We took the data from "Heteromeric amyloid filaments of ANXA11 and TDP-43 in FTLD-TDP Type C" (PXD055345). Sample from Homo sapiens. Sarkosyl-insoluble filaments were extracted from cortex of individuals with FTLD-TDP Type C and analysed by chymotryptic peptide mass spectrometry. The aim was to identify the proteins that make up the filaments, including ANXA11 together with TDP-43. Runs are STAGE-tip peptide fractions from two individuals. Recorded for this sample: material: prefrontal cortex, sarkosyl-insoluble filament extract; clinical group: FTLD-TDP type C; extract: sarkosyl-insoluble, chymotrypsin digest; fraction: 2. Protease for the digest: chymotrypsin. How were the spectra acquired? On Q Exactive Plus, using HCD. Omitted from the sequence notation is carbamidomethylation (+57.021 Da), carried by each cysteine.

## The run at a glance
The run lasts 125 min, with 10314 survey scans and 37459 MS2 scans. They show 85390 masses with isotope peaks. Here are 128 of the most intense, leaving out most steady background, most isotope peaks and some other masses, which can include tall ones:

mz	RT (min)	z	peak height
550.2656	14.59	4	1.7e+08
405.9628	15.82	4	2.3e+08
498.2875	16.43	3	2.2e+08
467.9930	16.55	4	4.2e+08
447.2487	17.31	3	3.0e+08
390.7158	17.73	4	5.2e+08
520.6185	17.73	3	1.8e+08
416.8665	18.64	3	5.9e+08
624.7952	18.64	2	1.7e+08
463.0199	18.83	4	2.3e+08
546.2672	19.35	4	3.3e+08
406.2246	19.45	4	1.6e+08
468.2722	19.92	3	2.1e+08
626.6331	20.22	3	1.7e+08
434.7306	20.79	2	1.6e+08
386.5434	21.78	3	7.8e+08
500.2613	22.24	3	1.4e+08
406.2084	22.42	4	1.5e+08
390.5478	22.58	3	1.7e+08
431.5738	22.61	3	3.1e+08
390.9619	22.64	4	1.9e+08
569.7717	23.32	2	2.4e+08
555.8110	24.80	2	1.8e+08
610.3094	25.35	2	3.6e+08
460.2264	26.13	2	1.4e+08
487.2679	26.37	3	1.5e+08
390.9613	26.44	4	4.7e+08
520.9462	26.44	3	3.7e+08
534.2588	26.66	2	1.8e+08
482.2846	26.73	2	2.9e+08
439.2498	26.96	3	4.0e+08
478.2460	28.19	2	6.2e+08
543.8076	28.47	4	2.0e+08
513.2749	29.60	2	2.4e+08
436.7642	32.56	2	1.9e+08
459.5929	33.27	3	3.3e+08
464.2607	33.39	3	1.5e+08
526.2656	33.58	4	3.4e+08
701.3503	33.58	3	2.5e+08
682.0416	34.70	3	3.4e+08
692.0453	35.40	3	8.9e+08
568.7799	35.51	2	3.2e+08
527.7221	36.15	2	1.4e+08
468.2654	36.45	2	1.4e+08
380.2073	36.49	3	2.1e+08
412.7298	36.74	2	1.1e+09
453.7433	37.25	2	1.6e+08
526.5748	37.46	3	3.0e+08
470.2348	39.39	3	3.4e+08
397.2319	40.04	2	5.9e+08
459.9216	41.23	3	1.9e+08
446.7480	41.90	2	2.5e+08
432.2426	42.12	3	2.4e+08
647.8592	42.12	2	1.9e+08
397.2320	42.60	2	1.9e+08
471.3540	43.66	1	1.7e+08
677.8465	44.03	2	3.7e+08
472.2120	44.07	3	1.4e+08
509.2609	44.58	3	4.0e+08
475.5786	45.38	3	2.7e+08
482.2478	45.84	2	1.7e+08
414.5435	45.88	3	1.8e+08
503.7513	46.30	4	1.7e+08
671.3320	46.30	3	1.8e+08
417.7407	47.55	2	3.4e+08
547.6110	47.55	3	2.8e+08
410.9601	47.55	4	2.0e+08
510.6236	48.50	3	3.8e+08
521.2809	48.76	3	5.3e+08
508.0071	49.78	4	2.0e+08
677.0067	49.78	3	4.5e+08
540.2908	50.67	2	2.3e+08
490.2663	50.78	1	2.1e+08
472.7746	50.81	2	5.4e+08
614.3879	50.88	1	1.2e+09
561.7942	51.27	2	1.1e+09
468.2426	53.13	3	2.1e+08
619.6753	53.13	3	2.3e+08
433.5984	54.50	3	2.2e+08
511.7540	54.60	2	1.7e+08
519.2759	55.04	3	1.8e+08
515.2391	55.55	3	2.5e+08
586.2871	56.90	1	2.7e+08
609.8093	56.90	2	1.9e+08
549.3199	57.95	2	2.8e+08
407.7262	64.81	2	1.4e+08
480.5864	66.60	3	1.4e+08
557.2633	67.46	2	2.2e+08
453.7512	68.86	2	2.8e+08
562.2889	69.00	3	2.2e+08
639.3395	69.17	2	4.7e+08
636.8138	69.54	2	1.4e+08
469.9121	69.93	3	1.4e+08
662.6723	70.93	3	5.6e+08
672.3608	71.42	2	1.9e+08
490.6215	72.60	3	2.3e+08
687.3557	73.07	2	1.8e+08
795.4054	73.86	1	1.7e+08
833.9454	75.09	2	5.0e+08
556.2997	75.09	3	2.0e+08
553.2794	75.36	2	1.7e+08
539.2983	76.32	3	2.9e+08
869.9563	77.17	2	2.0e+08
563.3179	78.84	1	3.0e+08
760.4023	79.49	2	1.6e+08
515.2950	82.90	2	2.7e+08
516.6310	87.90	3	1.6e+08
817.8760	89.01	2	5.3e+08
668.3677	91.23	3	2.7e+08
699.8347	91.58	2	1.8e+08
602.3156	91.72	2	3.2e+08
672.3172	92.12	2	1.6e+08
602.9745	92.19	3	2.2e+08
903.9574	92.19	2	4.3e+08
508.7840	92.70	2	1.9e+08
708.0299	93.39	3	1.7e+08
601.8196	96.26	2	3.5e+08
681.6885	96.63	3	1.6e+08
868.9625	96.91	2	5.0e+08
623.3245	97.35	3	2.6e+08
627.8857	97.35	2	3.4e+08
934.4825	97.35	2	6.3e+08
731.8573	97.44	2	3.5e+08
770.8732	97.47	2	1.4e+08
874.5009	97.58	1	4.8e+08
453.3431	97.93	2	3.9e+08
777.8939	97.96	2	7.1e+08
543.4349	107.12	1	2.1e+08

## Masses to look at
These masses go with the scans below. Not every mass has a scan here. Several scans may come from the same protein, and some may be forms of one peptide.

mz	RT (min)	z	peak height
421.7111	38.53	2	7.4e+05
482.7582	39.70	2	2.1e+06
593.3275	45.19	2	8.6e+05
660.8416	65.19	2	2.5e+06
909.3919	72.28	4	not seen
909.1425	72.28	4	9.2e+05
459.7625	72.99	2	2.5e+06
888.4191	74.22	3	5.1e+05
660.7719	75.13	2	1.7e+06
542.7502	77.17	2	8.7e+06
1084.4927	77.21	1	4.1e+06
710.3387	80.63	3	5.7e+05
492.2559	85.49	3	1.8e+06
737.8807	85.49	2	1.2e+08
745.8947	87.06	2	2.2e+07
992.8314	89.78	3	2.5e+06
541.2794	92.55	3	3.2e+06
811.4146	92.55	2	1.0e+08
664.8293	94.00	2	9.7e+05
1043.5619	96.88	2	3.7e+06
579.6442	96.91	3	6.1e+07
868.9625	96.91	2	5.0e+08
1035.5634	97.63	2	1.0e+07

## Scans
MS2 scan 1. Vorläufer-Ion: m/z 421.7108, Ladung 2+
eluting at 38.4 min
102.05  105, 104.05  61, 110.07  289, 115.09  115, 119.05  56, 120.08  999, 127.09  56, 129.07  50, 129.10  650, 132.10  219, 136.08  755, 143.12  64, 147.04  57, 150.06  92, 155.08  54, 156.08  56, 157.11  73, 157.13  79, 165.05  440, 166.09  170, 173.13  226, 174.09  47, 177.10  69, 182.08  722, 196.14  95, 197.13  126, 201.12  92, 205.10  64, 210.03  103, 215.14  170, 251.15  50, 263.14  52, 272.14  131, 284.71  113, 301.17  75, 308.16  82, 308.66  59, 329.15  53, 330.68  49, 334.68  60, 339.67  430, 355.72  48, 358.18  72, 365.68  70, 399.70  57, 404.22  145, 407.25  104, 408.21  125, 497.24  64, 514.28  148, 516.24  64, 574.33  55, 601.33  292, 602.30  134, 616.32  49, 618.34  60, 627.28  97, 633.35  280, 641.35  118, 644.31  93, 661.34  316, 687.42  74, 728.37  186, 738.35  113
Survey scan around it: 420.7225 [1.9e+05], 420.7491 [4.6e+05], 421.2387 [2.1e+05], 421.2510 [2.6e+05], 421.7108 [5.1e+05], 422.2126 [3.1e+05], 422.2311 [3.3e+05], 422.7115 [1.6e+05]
Assignment: NSRVGFY
Conf.: 0.90
Identified fragments:
| m/z | ion |
|---|---|
| 182.08 | y(1)+ |
| 329.15 | y(2)+ |
| 728.37 | y(6)+ |
| 358.18 | b(3)+ |
| 661.34 | b(6)+ |
| 497.24 | b(5)-NH3+ |
| 644.31 | b(6)-NH3+ |
| 174.09 | a(2)+ |
| 633.35 | a(6)+ |
| 120.08 | imm. F |
| 136.08 | imm. Y |

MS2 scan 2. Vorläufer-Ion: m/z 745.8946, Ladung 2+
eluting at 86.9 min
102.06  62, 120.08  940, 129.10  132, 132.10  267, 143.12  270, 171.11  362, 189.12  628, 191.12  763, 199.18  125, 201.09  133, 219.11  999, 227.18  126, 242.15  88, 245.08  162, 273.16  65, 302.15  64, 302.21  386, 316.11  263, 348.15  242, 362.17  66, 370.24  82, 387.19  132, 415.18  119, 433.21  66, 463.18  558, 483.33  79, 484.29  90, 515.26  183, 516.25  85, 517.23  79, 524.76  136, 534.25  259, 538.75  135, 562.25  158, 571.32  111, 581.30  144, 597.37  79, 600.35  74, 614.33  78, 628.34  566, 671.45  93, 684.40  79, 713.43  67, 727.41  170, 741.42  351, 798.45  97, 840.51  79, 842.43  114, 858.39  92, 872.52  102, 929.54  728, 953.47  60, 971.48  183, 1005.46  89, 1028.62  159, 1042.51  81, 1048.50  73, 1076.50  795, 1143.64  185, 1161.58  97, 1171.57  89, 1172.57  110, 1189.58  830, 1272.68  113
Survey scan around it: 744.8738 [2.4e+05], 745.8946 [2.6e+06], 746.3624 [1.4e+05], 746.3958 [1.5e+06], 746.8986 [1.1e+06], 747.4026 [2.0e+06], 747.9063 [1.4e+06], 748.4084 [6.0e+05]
Assignment: FAEDVGSNKGAIIGL
Conf.: 0.99
Identified fragments:
| m/z | ion |
|---|---|
| 132.10 | y(1)+ |
| 189.12 | y(2)+ |
| 302.21 | y(3)+ |
| 671.45 | y(7)+ |
| 872.52 | y(9)+ |
| 929.54 | y(10)+ |
| 1143.64 | y(12)+ |
| 1272.68 | y(13)+ |
| 219.11 | b(2)+ |
| 348.15 | b(3)+ |
| 463.18 | b(4)+ |
| 562.25 | b(5)+ |
| 1005.46 | b(10)+ |
| 1076.50 | b(11)+ |
| 538.75 | b(11)++ |
| 1189.58 | b(12)+ |
| 171.11 | y(2)-H2O+ |
| 1171.57 | b(12)-H2O+ |
| 1172.57 | b(12)-NH3+ |
| 191.12 | a(2)+ |
| 534.25 | a(5)+ |
| 1048.50 | a(11)+ |
| 1161.58 | a(12)+ |
| 199.18 | int II-CO |
| 201.09 | int AE |
| 227.18 | int II |
| 242.15 | int GAI |
| 245.08 | int ED |
| 316.11 | int AED |
| 370.24 | int KGAI |
| 415.18 | int AEDV |
| 102.06 | imm. E |
| 120.08 | imm. F |

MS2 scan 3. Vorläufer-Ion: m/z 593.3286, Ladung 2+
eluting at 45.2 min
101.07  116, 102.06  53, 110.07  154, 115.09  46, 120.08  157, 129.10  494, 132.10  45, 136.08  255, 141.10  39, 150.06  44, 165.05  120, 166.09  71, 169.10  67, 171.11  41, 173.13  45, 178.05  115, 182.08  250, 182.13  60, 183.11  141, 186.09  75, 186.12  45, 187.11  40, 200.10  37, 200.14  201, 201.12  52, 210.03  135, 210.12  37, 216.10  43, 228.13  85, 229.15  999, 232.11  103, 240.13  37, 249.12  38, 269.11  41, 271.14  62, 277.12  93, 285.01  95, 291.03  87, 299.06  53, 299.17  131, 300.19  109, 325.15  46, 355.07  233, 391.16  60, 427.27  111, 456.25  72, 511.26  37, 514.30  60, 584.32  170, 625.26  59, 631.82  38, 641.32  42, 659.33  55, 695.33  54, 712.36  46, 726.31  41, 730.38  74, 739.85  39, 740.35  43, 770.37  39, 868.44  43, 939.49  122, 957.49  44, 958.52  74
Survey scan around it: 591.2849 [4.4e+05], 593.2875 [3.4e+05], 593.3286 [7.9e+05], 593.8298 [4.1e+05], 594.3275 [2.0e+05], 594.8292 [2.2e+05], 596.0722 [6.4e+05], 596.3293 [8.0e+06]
Assignment: QVDTSKAGVAPL
Conf.: 0.99
Identified fragments:
| m/z | ion |
|---|---|
| 132.10 | y(1)+ |
| 229.15 | y(2)+ |
| 300.19 | y(3)+ |
| 958.52 | y(10)+ |
| 228.13 | b(2)+ |
| 659.33 | b(6)+ |
| 730.38 | b(7)+ |
| 957.49 | b(10)+ |
| 210.12 | b(2)-H2O+ |
| 325.15 | b(3)-H2O+ |
| 641.32 | b(6)-H2O+ |
| 712.36 | b(7)-H2O+ |
| 770.37 | b(8)-NH3+ |
| 868.44 | b(9)-H2O+ |
| 939.49 | b(10)-H2O+ |
| 101.07 | a(1)+ |
| 200.14 | a(2)+ |
| 584.32 | precursor-H2O++ |
| 299.17 | int AGVA |

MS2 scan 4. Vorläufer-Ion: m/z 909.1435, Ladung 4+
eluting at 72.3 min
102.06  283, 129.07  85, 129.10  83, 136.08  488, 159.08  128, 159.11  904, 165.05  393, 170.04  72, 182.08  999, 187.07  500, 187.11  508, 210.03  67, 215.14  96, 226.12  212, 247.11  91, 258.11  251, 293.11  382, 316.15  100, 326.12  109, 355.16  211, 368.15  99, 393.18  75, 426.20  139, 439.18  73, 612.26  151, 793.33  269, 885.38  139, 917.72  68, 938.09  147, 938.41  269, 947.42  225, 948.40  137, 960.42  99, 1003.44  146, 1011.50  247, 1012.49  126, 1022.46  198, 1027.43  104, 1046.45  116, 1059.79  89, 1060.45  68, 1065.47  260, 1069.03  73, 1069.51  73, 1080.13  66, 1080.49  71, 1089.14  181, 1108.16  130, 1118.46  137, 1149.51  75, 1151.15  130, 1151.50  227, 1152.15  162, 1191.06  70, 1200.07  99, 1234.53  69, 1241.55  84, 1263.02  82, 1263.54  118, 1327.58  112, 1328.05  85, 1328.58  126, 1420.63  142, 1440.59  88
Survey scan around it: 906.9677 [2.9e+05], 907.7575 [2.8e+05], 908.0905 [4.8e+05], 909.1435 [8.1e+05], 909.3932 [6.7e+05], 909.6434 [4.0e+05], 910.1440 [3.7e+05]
Assignment: SVEGPSQAKIECDDKGDGSCDVRYWPQEAGEY with an M+1 precursor
Conf.: 0.90
Identified fragments:
| m/z | ion |
|---|---|
| 182.08 | y(1)+ |
| 368.15 | y(3)+ |
| 439.18 | y(4)+ |
| 793.33 | y(7)+ |
| 187.11 | b(2)+ |
| 316.15 | b(3)+ |
| 1118.46 | b(21)++ |
| 1327.58 | b(24)++ |
| 885.38 | b(24)+++ |
| 1420.63 | b(25)++ |
| 947.42 | b(25)+++ |
| 1022.46 | b(27)+++ |
| 1065.47 | b(28)+++ |
| 1089.14 | b(29)+++ |
| 1108.16 | b(30)+++ |
| 293.11 | y(2)-H2O+ |
| 355.16 | b(4)-H2O+ |
| 159.11 | a(2)+ |
| 129.07 | int AG |
| 159.08 | int EG-CO |
| 187.07 | int EG |
| 226.12 | int PQ |
| 258.11 | int QE |
| 426.20 | int PQEA |
| 612.26 | int PQEAGE |
| 102.06 | imm. E |
| 136.08 | imm. Y |

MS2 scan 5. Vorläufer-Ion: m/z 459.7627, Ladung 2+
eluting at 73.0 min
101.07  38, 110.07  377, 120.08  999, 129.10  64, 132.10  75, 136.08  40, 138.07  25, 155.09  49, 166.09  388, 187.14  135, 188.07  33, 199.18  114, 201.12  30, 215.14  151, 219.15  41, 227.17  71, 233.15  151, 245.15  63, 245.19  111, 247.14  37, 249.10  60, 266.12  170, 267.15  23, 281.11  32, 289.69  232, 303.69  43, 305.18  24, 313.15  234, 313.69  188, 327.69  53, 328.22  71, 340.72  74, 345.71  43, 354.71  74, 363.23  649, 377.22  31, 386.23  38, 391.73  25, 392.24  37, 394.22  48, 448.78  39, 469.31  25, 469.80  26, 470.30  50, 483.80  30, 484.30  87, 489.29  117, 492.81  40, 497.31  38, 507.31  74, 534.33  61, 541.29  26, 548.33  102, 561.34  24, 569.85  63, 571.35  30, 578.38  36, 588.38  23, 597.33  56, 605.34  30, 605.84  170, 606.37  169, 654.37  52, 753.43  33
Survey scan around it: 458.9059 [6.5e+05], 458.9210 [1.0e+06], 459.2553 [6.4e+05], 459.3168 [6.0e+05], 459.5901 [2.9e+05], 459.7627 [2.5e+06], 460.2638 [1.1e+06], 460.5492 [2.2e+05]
Assignment: HQKLVFF
Conf.: 0.98
Identified fragments:
| m/z | ion |
|---|---|
| 166.09 | y(1)+ |
| 313.15 | y(2)+ |
| 266.12 | b(2)+ |
| 394.22 | b(3)+ |
| 507.31 | b(4)+ |
| 606.37 | b(5)+ |
| 303.69 | b(5)++ |
| 753.43 | b(6)+ |
| 377.22 | b(6)++ |
| 249.10 | b(2)-NH3+ |
| 489.29 | b(4)-H2O+ |
| 245.15 | b(4)-H2O++ |
| 578.38 | a(5)+ |
| 219.15 | int VF-CO |
| 247.14 | int VF |
| 469.31 | int QKLV |
| 101.07 | imm. Q |
| 110.07 | imm. H |
| 120.08 | imm. F |

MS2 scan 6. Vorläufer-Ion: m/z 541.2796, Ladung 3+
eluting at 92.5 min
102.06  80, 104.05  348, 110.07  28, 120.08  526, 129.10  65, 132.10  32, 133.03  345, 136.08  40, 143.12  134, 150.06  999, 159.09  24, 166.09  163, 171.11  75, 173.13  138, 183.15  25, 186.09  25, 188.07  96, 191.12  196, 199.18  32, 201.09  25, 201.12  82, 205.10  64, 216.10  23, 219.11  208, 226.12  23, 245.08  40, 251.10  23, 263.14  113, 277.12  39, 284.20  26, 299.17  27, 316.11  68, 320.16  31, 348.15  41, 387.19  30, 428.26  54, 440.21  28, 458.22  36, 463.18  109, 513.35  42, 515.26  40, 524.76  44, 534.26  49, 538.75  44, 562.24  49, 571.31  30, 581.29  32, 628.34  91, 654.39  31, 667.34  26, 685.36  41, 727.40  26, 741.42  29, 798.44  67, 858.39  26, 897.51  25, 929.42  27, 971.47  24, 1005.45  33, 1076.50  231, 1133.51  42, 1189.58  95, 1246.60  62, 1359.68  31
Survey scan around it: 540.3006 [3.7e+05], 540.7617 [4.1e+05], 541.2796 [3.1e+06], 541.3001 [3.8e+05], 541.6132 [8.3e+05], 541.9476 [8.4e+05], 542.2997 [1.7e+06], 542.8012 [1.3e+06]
Against scan 2, this peptide measures about 131.04 Da heavier. The peaks in common include that scan's b(2)+, b(3)+, b(4)+, b(5)+, b(10)+, b(11)+, b(11)++ and b(12)+. Moved by the same mass: that scan's y(1)+ to 263.14 (y(2)+ here), y(2)+ to 320.16 (y(3)+ here).
Assignment: FAEDVGSNKGAIIGLM
Conf.: 0.99
Identified fragments:
| m/z | ion |
|---|---|
| 150.06 | y(1)+ |
| 263.14 | y(2)+ |
| 320.16 | y(3)+ |
| 219.11 | b(2)+ |
| 348.15 | b(3)+ |
| 463.18 | b(4)+ |
| 562.24 | b(5)+ |
| 1005.45 | b(10)+ |
| 1076.50 | b(11)+ |
| 538.75 | b(11)++ |
| 1189.58 | b(12)+ |
| 1359.68 | b(14)+ |
| 191.12 | a(2)+ |
| 534.26 | a(5)+ |
| 143.12 | int IG-CO |
| 171.11 | int IG |
| 201.09 | int AE |
| 245.08 | int ED |
| 284.20 | int IIG |
| 316.11 | int AED |
| 102.06 | imm. E |
| 104.05 | imm. M |
| 120.08 | imm. F |

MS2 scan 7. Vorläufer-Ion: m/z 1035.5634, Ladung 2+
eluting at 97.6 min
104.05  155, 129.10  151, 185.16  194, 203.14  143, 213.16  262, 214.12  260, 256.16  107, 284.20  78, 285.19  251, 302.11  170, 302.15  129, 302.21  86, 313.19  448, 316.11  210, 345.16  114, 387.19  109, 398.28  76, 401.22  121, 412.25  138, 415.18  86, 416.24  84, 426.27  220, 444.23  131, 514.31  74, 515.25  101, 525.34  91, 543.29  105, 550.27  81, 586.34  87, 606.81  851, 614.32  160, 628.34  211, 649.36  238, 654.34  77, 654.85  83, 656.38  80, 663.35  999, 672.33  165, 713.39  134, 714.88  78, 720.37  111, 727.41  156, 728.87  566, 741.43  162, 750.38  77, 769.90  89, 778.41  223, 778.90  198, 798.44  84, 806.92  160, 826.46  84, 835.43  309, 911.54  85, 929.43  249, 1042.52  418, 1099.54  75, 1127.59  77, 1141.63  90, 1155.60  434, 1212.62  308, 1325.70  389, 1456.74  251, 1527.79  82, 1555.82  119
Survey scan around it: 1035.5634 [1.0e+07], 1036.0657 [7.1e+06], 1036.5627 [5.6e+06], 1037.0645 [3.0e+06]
Assignment: AEDVGSNKGAIIGLMVGGVVIA
Conf.: 0.99
Identified fragments:
| m/z | ion |
|---|---|
| 203.14 | y(2)+ |
| 302.21 | y(3)+ |
| 316.11 | b(3)+ |
| 415.18 | b(4)+ |
| 929.43 | b(10)+ |
| 1042.52 | b(11)+ |
| 1155.60 | b(12)+ |
| 1212.62 | b(13)+ |
| 606.81 | b(13)++ |
| 1325.70 | b(14)+ |
| 663.35 | b(14)++ |
| 1456.74 | b(15)+ |
| 728.87 | b(15)++ |
| 1555.82 | b(16)+ |
| 778.41 | b(16)++ |
| 806.92 | b(17)++ |
| 835.43 | b(18)++ |
| 284.20 | y(3)-H2O+ |
| 654.34 | b(14)-H2O++ |
| 654.85 | b(14)-NH3++ |
| 387.19 | a(4)+ |
| 185.16 | int VI-CO |
| 213.16 | int VI |
| 214.12 | int VGG |
| 256.16 | int GVV |
| 302.15 | int GLM |
| 313.19 | int VGGV |
| 345.16 | int MVGG |
| 401.22 | int GLMV |
| 104.05 | imm. M |

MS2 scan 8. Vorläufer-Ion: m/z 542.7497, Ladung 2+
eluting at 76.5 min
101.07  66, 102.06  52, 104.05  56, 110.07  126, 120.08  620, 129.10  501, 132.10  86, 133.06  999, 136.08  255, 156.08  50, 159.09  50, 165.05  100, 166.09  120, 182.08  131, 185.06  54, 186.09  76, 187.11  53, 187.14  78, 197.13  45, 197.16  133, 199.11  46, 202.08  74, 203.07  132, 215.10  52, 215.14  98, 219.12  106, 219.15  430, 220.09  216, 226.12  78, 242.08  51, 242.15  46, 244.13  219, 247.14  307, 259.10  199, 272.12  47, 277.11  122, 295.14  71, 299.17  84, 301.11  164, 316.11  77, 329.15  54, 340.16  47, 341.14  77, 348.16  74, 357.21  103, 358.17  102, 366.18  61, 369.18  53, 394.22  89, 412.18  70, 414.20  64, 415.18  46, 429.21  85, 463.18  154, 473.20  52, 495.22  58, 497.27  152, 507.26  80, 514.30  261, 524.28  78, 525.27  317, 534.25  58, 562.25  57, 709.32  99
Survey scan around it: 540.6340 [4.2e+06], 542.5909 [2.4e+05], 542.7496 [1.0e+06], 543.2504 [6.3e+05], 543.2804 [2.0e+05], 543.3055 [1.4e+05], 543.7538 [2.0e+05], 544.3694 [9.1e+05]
Assignment: VFFAEDVGSN
Conf.: 0.99
Identified fragments:
| m/z | ion |
|---|---|
| 133.06 | y(1)+ |
| 220.09 | y(2)+ |
| 277.11 | y(3)+ |
| 247.14 | b(2)+ |
| 394.22 | b(3)+ |
| 709.32 | b(6)+ |
| 202.08 | y(2)-H2O+ |
| 203.07 | y(2)-NH3+ |
| 259.10 | y(3)-H2O+ |
| 358.17 | y(4)-H2O+ |
| 473.20 | y(5)-H2O+ |
| 219.15 | a(2)+ |
| 187.11 | int DV-CO |
| 215.10 | int DV |
| 226.12 | int VGS-H2O |
| 244.13 | int VGS |
| 272.12 | int DVG |
| 295.14 | int FF |
| 316.11 | int AED |
| 348.16 | int FAE |
| 366.18 | int FFA |
| 415.18 | int AEDV |
| 463.18 | int FAED |
| 495.22 | int FFAE |
| 102.06 | imm. E |
| 120.08 | imm. F |

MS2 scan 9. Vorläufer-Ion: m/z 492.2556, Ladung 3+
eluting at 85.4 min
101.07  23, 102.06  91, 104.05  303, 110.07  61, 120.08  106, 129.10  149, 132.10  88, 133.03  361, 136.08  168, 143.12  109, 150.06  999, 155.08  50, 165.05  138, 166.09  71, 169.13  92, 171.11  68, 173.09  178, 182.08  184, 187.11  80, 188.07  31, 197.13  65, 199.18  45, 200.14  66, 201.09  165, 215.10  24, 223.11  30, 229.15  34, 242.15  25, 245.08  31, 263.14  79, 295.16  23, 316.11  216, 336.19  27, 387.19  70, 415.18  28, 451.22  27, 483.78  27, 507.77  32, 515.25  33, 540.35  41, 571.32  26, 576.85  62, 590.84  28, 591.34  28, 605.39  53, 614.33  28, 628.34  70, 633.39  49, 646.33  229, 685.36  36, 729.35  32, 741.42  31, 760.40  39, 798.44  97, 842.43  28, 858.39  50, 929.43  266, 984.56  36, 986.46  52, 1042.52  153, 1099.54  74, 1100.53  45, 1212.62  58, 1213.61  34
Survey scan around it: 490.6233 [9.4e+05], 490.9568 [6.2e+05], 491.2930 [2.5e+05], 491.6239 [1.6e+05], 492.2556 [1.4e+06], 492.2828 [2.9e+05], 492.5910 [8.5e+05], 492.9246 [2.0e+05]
Against scan 6, this peptide measures about 147.07 Da lighter. Shared peaks include that scan's y(1)+ and y(2)+. Moved by the same mass: that scan's b(3)+ to 201.09 (b(2)+ here), b(4)+ to 316.11 (b(3)+ here), b(10)+ to 858.39 (b(9)+ here), b(11)+ to 929.43 (b(10)+ here), b(12)+ to 1042.52 (b(11)+ here).
Assignment: AEDVGSNKGAIIGLM
Conf.: 0.99
Identified fragments:
| m/z | ion |
|---|---|
| 150.06 | y(1)+ |
| 263.14 | y(2)+ |
| 201.09 | b(2)+ |
| 316.11 | b(3)+ |
| 415.18 | b(4)+ |
| 858.39 | b(9)+ |
| 929.43 | b(10)+ |
| 1042.52 | b(11)+ |
| 1212.62 | b(13)+ |
| 571.32 | y(12)-H2O++ |
| 173.09 | a(2)+ |
| 387.19 | a(4)+ |
| 143.12 | int IG-CO |
| 171.11 | int IG |
| 187.11 | int DV-CO |
| 215.10 | int DV |
| 242.15 | int GAI |
| 245.08 | int ED |
| 102.06 | imm. E |
| 104.05 | imm. M |

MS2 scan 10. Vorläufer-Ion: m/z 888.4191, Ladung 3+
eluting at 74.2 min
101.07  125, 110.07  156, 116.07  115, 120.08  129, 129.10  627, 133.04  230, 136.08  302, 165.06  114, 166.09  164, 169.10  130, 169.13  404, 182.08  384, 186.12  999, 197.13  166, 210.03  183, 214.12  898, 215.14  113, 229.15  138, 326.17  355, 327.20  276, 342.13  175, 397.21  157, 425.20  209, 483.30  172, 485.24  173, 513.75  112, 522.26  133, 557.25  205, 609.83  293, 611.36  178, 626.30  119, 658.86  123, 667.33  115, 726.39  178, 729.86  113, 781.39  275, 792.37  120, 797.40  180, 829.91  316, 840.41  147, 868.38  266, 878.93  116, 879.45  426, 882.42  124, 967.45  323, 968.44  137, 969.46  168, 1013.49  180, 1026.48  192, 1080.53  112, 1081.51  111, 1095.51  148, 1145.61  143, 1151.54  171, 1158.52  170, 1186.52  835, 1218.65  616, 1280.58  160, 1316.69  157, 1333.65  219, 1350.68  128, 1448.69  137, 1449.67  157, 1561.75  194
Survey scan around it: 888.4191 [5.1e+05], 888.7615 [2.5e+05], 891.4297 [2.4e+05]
Assignment: RVQVQDNEGCPVEALVKDNGNGTY with an M+1 precursor
Conf.: 0.40
Identified fragments:
| m/z | ion |
|---|---|
| 182.08 | y(1)+ |
| 868.38 | y(8)+ |
| 967.45 | y(9)+ |
| 1080.53 | y(10)+ |
| 483.30 | b(4)+ |
| 611.36 | b(5)+ |
| 726.39 | b(6)+ |
| 969.46 | b(8)+ |
| 485.24 | b(8)++ |
| 1026.48 | b(9)+ |
| 513.75 | b(9)++ |
| 1186.52 | b(10)+ |
| 729.86 | y(14)-H2O++ |
| 120.08 | b(2)-NH3++ |
| 326.17 | int PVE |
| 327.20 | int VQV |
| 397.21 | int PVEA |
| 101.07 | imm. Q |
| 133.04 | imm. C(cam) |
| 136.08 | imm. Y |

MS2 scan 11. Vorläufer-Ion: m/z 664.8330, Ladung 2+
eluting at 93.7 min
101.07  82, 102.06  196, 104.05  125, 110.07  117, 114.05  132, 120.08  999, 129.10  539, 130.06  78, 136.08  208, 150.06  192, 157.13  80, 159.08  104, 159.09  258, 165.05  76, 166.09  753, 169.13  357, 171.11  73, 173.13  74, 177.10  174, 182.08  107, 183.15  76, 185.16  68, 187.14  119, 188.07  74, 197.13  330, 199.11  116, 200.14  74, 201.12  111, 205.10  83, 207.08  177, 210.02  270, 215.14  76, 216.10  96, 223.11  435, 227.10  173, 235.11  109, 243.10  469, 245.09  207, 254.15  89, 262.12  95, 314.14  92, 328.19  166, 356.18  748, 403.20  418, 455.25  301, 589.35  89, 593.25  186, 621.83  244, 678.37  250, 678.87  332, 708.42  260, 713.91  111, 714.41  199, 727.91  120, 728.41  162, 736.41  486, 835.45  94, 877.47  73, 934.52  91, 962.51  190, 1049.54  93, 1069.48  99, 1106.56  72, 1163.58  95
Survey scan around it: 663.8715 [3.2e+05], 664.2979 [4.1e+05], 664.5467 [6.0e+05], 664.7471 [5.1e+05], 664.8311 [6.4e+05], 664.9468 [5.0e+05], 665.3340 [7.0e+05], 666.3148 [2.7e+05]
Assignment: ALRTFFPESGGF
Conf.: 0.99
Identified fragments:
| m/z | ion |
|---|---|
| 166.09 | y(1)+ |
| 223.11 | y(2)+ |
| 593.25 | y(6)+ |
| 589.35 | b(5)+ |
| 736.41 | b(6)+ |
| 962.51 | b(8)+ |
| 1049.54 | b(9)+ |
| 1106.56 | b(10)+ |
| 1163.58 | b(11)+ |
| 205.10 | y(2)-H2O+ |
| 262.12 | y(3)-H2O+ |
| 157.13 | a(2)+ |
| 708.42 | a(6)+ |
| 934.52 | a(8)+ |
| 314.14 | int PES |
| 102.06 | imm. E |
| 120.08 | imm. F |

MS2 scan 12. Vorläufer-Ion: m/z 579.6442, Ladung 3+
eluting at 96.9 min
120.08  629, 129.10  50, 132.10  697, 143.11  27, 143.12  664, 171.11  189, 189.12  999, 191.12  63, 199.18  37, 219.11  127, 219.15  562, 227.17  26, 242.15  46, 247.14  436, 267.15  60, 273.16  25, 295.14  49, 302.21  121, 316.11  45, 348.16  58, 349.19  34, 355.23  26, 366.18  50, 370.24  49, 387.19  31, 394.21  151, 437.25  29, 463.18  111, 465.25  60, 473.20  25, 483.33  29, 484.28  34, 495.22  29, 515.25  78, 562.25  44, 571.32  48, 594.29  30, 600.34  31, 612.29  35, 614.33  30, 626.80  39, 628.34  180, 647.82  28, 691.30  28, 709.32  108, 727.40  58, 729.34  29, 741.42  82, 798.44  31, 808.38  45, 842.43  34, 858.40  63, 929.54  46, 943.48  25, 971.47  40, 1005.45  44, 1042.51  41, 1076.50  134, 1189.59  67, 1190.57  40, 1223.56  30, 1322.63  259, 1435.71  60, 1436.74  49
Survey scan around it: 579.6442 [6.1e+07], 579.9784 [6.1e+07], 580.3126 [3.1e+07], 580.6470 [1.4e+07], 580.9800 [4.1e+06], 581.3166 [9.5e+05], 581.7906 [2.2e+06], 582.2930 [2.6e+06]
Compared with scan 2, this peptide measures about 246.14 Da heavier. Recurring here: scan 2's y(1)+, y(2)+, y(3)+ and y(10)+. Moved by the same mass: that scan's b(2)+ to 465.25 (b(4)+ here), b(3)+ to 594.29 (b(5)+ here), b(4)+ to 709.32 (b(6)+ here), b(5)+ to 808.38 (b(7)+ here), b(11)+ to 1322.63 (b(13)+ here).
Assignment: VFFAEDVGSNKGAIIGL
Conf.: 0.99
Identified fragments:
| m/z | ion |
|---|---|
| 132.10 | y(1)+ |
| 189.12 | y(2)+ |
| 302.21 | y(3)+ |
| 929.54 | y(10)+ |
| 247.14 | b(2)+ |
| 394.21 | b(3)+ |
| 465.25 | b(4)+ |
| 594.29 | b(5)+ |
| 709.32 | b(6)+ |
| 808.38 | b(7)+ |
| 1322.63 | b(13)+ |
| 1435.71 | b(14)+ |
| 171.11 | y(2)-H2O+ |
| 691.30 | b(6)-H2O+ |
| 219.15 | a(2)+ |
| 437.25 | a(4)+ |
| 191.12 | int FA-CO |
| 199.18 | int II-CO |
| 219.11 | int FA |
| 227.17 | int II |
| 242.15 | int GAI |
| 267.15 | int FF-CO |
| 295.14 | int FF |
| 316.11 | int AED |
| 348.16 | int FAE |
| 355.23 | int GAII |
| 366.18 | int FFA |
| 370.24 | int KGAI |
| 463.18 | int FAED |
| 495.22 | int FFAE |
| 120.08 | imm. F |

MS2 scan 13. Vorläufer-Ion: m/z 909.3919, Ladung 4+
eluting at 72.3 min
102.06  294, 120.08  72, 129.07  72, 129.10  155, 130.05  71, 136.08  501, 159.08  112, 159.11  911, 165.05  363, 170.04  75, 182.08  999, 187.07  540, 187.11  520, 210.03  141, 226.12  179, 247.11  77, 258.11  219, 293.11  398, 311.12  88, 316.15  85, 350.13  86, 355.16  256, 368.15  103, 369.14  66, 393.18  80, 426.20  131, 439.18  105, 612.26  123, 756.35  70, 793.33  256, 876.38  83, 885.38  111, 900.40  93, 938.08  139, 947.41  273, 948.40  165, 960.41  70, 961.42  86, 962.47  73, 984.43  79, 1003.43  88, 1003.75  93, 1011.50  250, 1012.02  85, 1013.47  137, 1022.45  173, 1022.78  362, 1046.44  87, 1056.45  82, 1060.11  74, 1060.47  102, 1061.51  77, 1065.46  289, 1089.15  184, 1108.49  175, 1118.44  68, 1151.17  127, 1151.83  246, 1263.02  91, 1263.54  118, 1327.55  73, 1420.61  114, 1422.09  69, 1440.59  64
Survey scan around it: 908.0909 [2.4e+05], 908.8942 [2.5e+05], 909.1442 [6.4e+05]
Assignment: SVEGPSQAKIECDDKGDGSCDVRYWPQEAGEY with an M+2 precursor
Conf.: 0.90
Identified fragments:
| m/z | ion |
|---|---|
| 182.08 | y(1)+ |
| 311.12 | y(2)+ |
| 368.15 | y(3)+ |
| 439.18 | y(4)+ |
| 793.33 | y(7)+ |
| 187.11 | b(2)+ |
| 316.15 | b(3)+ |
| 756.35 | b(8)+ |
| 885.38 | b(24)+++ |
| 1420.61 | b(25)++ |
| 947.41 | b(25)+++ |
| 1022.45 | b(27)+++ |
| 1065.46 | b(28)+++ |
| 1089.15 | b(29)+++ |
| 1151.17 | b(31)+++ |
| 293.11 | y(2)-H2O+ |
| 350.13 | y(3)-H2O+ |
| 355.16 | b(4)-H2O+ |
| 159.11 | a(2)+ |
| 129.07 | int AG |
| 159.08 | int EG-CO |
| 187.07 | int EG |
| 226.12 | int PQ |
| 258.11 | int QE |
| 426.20 | int PQEA |
| 612.26 | int PQEAGE |
| 102.06 | imm. E |
| 136.08 | imm. Y |
| 1022.78 | b(27)+++ 13C |

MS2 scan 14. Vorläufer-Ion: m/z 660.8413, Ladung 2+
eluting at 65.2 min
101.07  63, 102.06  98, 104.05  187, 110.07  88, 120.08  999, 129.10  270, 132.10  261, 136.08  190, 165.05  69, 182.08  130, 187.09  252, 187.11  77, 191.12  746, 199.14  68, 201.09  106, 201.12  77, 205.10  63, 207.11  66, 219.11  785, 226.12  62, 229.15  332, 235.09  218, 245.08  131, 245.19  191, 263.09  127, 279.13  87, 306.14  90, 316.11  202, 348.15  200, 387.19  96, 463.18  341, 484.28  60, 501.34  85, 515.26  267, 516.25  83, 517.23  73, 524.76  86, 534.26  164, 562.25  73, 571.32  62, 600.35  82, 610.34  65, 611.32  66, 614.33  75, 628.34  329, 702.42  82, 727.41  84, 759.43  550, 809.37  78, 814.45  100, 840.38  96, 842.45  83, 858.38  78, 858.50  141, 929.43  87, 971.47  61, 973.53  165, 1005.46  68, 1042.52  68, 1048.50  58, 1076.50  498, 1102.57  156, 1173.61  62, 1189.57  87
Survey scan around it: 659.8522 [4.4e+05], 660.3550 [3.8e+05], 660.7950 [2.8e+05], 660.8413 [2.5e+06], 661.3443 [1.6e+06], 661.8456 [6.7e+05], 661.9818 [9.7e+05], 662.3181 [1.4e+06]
Against scan 2, this peptide measures about 170.11 Da lighter. The peaks in common include that scan's b(2)+, b(3)+, b(4)+, b(5)+, b(10)+, b(11)+, b(12)+ and y(1)+. Shifted by that mass: scan 2's y(7)+ to 501.34 (y(5)+ here), y(9)+ to 702.42 (y(7)+ here), y(10)+ to 759.43 (y(8)+ here), y(12)+ to 973.53 (y(10)+ here), y(13)+ to 1102.57 (y(11)+ here).
Assignment: FAEDVGSNKGAII
Conf.: 0.99
Identified fragments:
| m/z | ion |
|---|---|
| 132.10 | y(1)+ |
| 245.19 | y(2)+ |
| 501.34 | y(5)+ |
| 702.42 | y(7)+ |
| 759.43 | y(8)+ |
| 858.50 | y(9)+ |
| 973.53 | y(10)+ |
| 1102.57 | y(11)+ |
| 1173.61 | y(12)+ |
| 219.11 | b(2)+ |
| 348.15 | b(3)+ |
| 463.18 | b(4)+ |
| 562.25 | b(5)+ |
| 1005.46 | b(10)+ |
| 1076.50 | b(11)+ |
| 1189.57 | b(12)+ |
| 191.12 | a(2)+ |
| 534.26 | a(5)+ |
| 1048.50 | a(11)+ |
| 201.09 | int AE |
| 245.08 | int ED |
| 316.11 | int AED |
| 387.19 | int GSNK |
| 102.06 | imm. E |
| 120.08 | imm. F |

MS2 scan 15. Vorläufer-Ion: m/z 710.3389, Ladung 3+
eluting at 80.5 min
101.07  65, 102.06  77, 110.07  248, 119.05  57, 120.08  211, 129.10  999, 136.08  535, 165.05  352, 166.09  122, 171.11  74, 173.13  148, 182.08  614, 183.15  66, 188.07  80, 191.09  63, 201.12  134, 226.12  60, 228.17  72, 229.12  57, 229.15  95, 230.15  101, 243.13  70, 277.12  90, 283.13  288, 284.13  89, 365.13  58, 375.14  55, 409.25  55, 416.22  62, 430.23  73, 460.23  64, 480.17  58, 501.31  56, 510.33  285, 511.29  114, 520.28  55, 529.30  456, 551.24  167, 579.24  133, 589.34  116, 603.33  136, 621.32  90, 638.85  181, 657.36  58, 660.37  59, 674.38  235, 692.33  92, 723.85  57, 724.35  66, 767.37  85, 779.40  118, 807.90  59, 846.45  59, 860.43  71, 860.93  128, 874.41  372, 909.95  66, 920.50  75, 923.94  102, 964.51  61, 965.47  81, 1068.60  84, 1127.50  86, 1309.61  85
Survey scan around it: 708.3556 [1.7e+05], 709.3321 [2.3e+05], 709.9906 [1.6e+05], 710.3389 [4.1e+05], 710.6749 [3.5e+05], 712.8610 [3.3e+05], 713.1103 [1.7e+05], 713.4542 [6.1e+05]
Assignment: KVEYTPYEEGLHSVDVTY
Conf.: 0.99
Identified fragments:
| m/z | ion |
|---|---|
| 182.08 | y(1)+ |
| 283.13 | y(2)+ |
| 228.17 | b(2)+ |
| 520.28 | b(4)+ |
| 621.32 | b(5)+ |
| 723.85 | b(12)++ |
| 767.37 | b(13)++ |
| 874.41 | b(15)++ |
| 923.94 | b(16)++ |
| 807.90 | b(14)-H2O++ |
| 965.47 | b(17)-H2O++ |
| 102.06 | imm. E |
| 110.07 | imm. H |
| 136.08 | imm. Y |
| 724.35 | b(12)++ 13C |

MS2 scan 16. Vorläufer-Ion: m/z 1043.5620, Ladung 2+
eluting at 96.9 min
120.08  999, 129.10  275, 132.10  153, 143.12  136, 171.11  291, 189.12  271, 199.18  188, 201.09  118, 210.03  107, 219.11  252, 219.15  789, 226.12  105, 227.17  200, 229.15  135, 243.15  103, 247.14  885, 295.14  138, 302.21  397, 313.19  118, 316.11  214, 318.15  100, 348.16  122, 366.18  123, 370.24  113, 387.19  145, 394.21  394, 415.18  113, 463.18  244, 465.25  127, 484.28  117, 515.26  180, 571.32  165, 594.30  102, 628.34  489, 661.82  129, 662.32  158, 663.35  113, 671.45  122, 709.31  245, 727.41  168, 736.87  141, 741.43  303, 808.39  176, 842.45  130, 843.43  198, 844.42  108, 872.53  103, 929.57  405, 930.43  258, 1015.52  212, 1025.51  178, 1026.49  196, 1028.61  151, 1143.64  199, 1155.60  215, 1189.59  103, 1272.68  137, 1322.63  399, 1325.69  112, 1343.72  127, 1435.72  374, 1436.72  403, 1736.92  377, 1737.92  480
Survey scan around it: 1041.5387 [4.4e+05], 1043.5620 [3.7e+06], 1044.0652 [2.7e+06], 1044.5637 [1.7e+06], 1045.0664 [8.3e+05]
Against scan 7, this peptide measures about 16.00 Da heavier. The peaks in common include that scan's b(3)+, b(4)+, b(12)+, b(14)+, b(14)++ and y(3)+. Shifted by that mass, divided by the ion's charge: that scan's b(15)++ to 736.87, b(18)++ to 843.43.
Assignment: AEDVGSNKGAIIGLM[+15.9949]VGGVVIA
Conf.: 0.85
Identified fragments:
| m/z | ion |
|---|---|
| 302.21 | y(3)+ |
| 201.09 | b(2)+ |
| 316.11 | b(3)+ |
| 415.18 | b(4)+ |
| 1155.60 | b(12)+ |
| 1325.69 | b(14)+ |
| 663.35 | b(14)++ |
| 736.87 | b(15)++ |
| 843.43 | b(18)++ |

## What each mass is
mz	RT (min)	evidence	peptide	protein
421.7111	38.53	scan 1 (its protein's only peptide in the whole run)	NSRVGFY	BIN1 (rests on one peptide)
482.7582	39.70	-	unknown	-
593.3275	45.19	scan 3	QVDTSKAGVAPL	FLNA
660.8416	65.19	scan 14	FAEDVGSNKGAII	APP
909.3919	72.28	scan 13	SVEGPSQAKIECDDKGDGSCDVRYWPQEAGEY with an M+2 precursor	FLNA
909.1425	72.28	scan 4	SVEGPSQAKIECDDKGDGSCDVRYWPQEAGEY with an M+1 precursor	FLNA
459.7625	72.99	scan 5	HQKLVFF	APP
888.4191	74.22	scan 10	RVQVQDNEGCPVEALVKDNGNGTY with an M+1 precursor (only a guess)	FLNA, if the peptide is right
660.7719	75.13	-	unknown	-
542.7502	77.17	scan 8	VFFAEDVGSN	APP
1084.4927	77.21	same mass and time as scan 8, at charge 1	VFFAEDVGSN	APP
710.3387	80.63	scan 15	KVEYTPYEEGLHSVDVTY	FLNA
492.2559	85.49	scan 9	AEDVGSNKGAIIGLM	APP
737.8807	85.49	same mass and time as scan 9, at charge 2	AEDVGSNKGAIIGLM	APP
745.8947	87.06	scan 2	FAEDVGSNKGAIIGL	APP
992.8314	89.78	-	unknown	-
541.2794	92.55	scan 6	FAEDVGSNKGAIIGLM	APP
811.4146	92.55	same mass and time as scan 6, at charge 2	FAEDVGSNKGAIIGLM	APP
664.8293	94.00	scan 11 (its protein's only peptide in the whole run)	ALRTFFPESGGF	PLXNC1 (rests on one peptide)
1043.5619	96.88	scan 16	AEDVGSNKGAIIGLM[+15.9949]VGGVVIA	APP
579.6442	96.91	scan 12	VFFAEDVGSNKGAIIGL	APP
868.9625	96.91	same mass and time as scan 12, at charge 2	VFFAEDVGSNKGAIIGL	APP
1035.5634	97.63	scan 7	AEDVGSNKGAIIGLMVGGVVIA	APP

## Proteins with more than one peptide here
- Scans 2, 5, 6, 7, 8, 9, 12, 14 and 16: 8 peptides of Amyloid-beta precursor protein (APP, P05067). These scans cover residues 685-713 of its 770 residues.
- Scans 3, 4, 13 and 15: 3 peptides of Filamin-A (FLNA, P21333). These scans cover residues 612-643, 1318-1335 and 1472-1483 of its 2647 residues. Scan 10 may belong here too.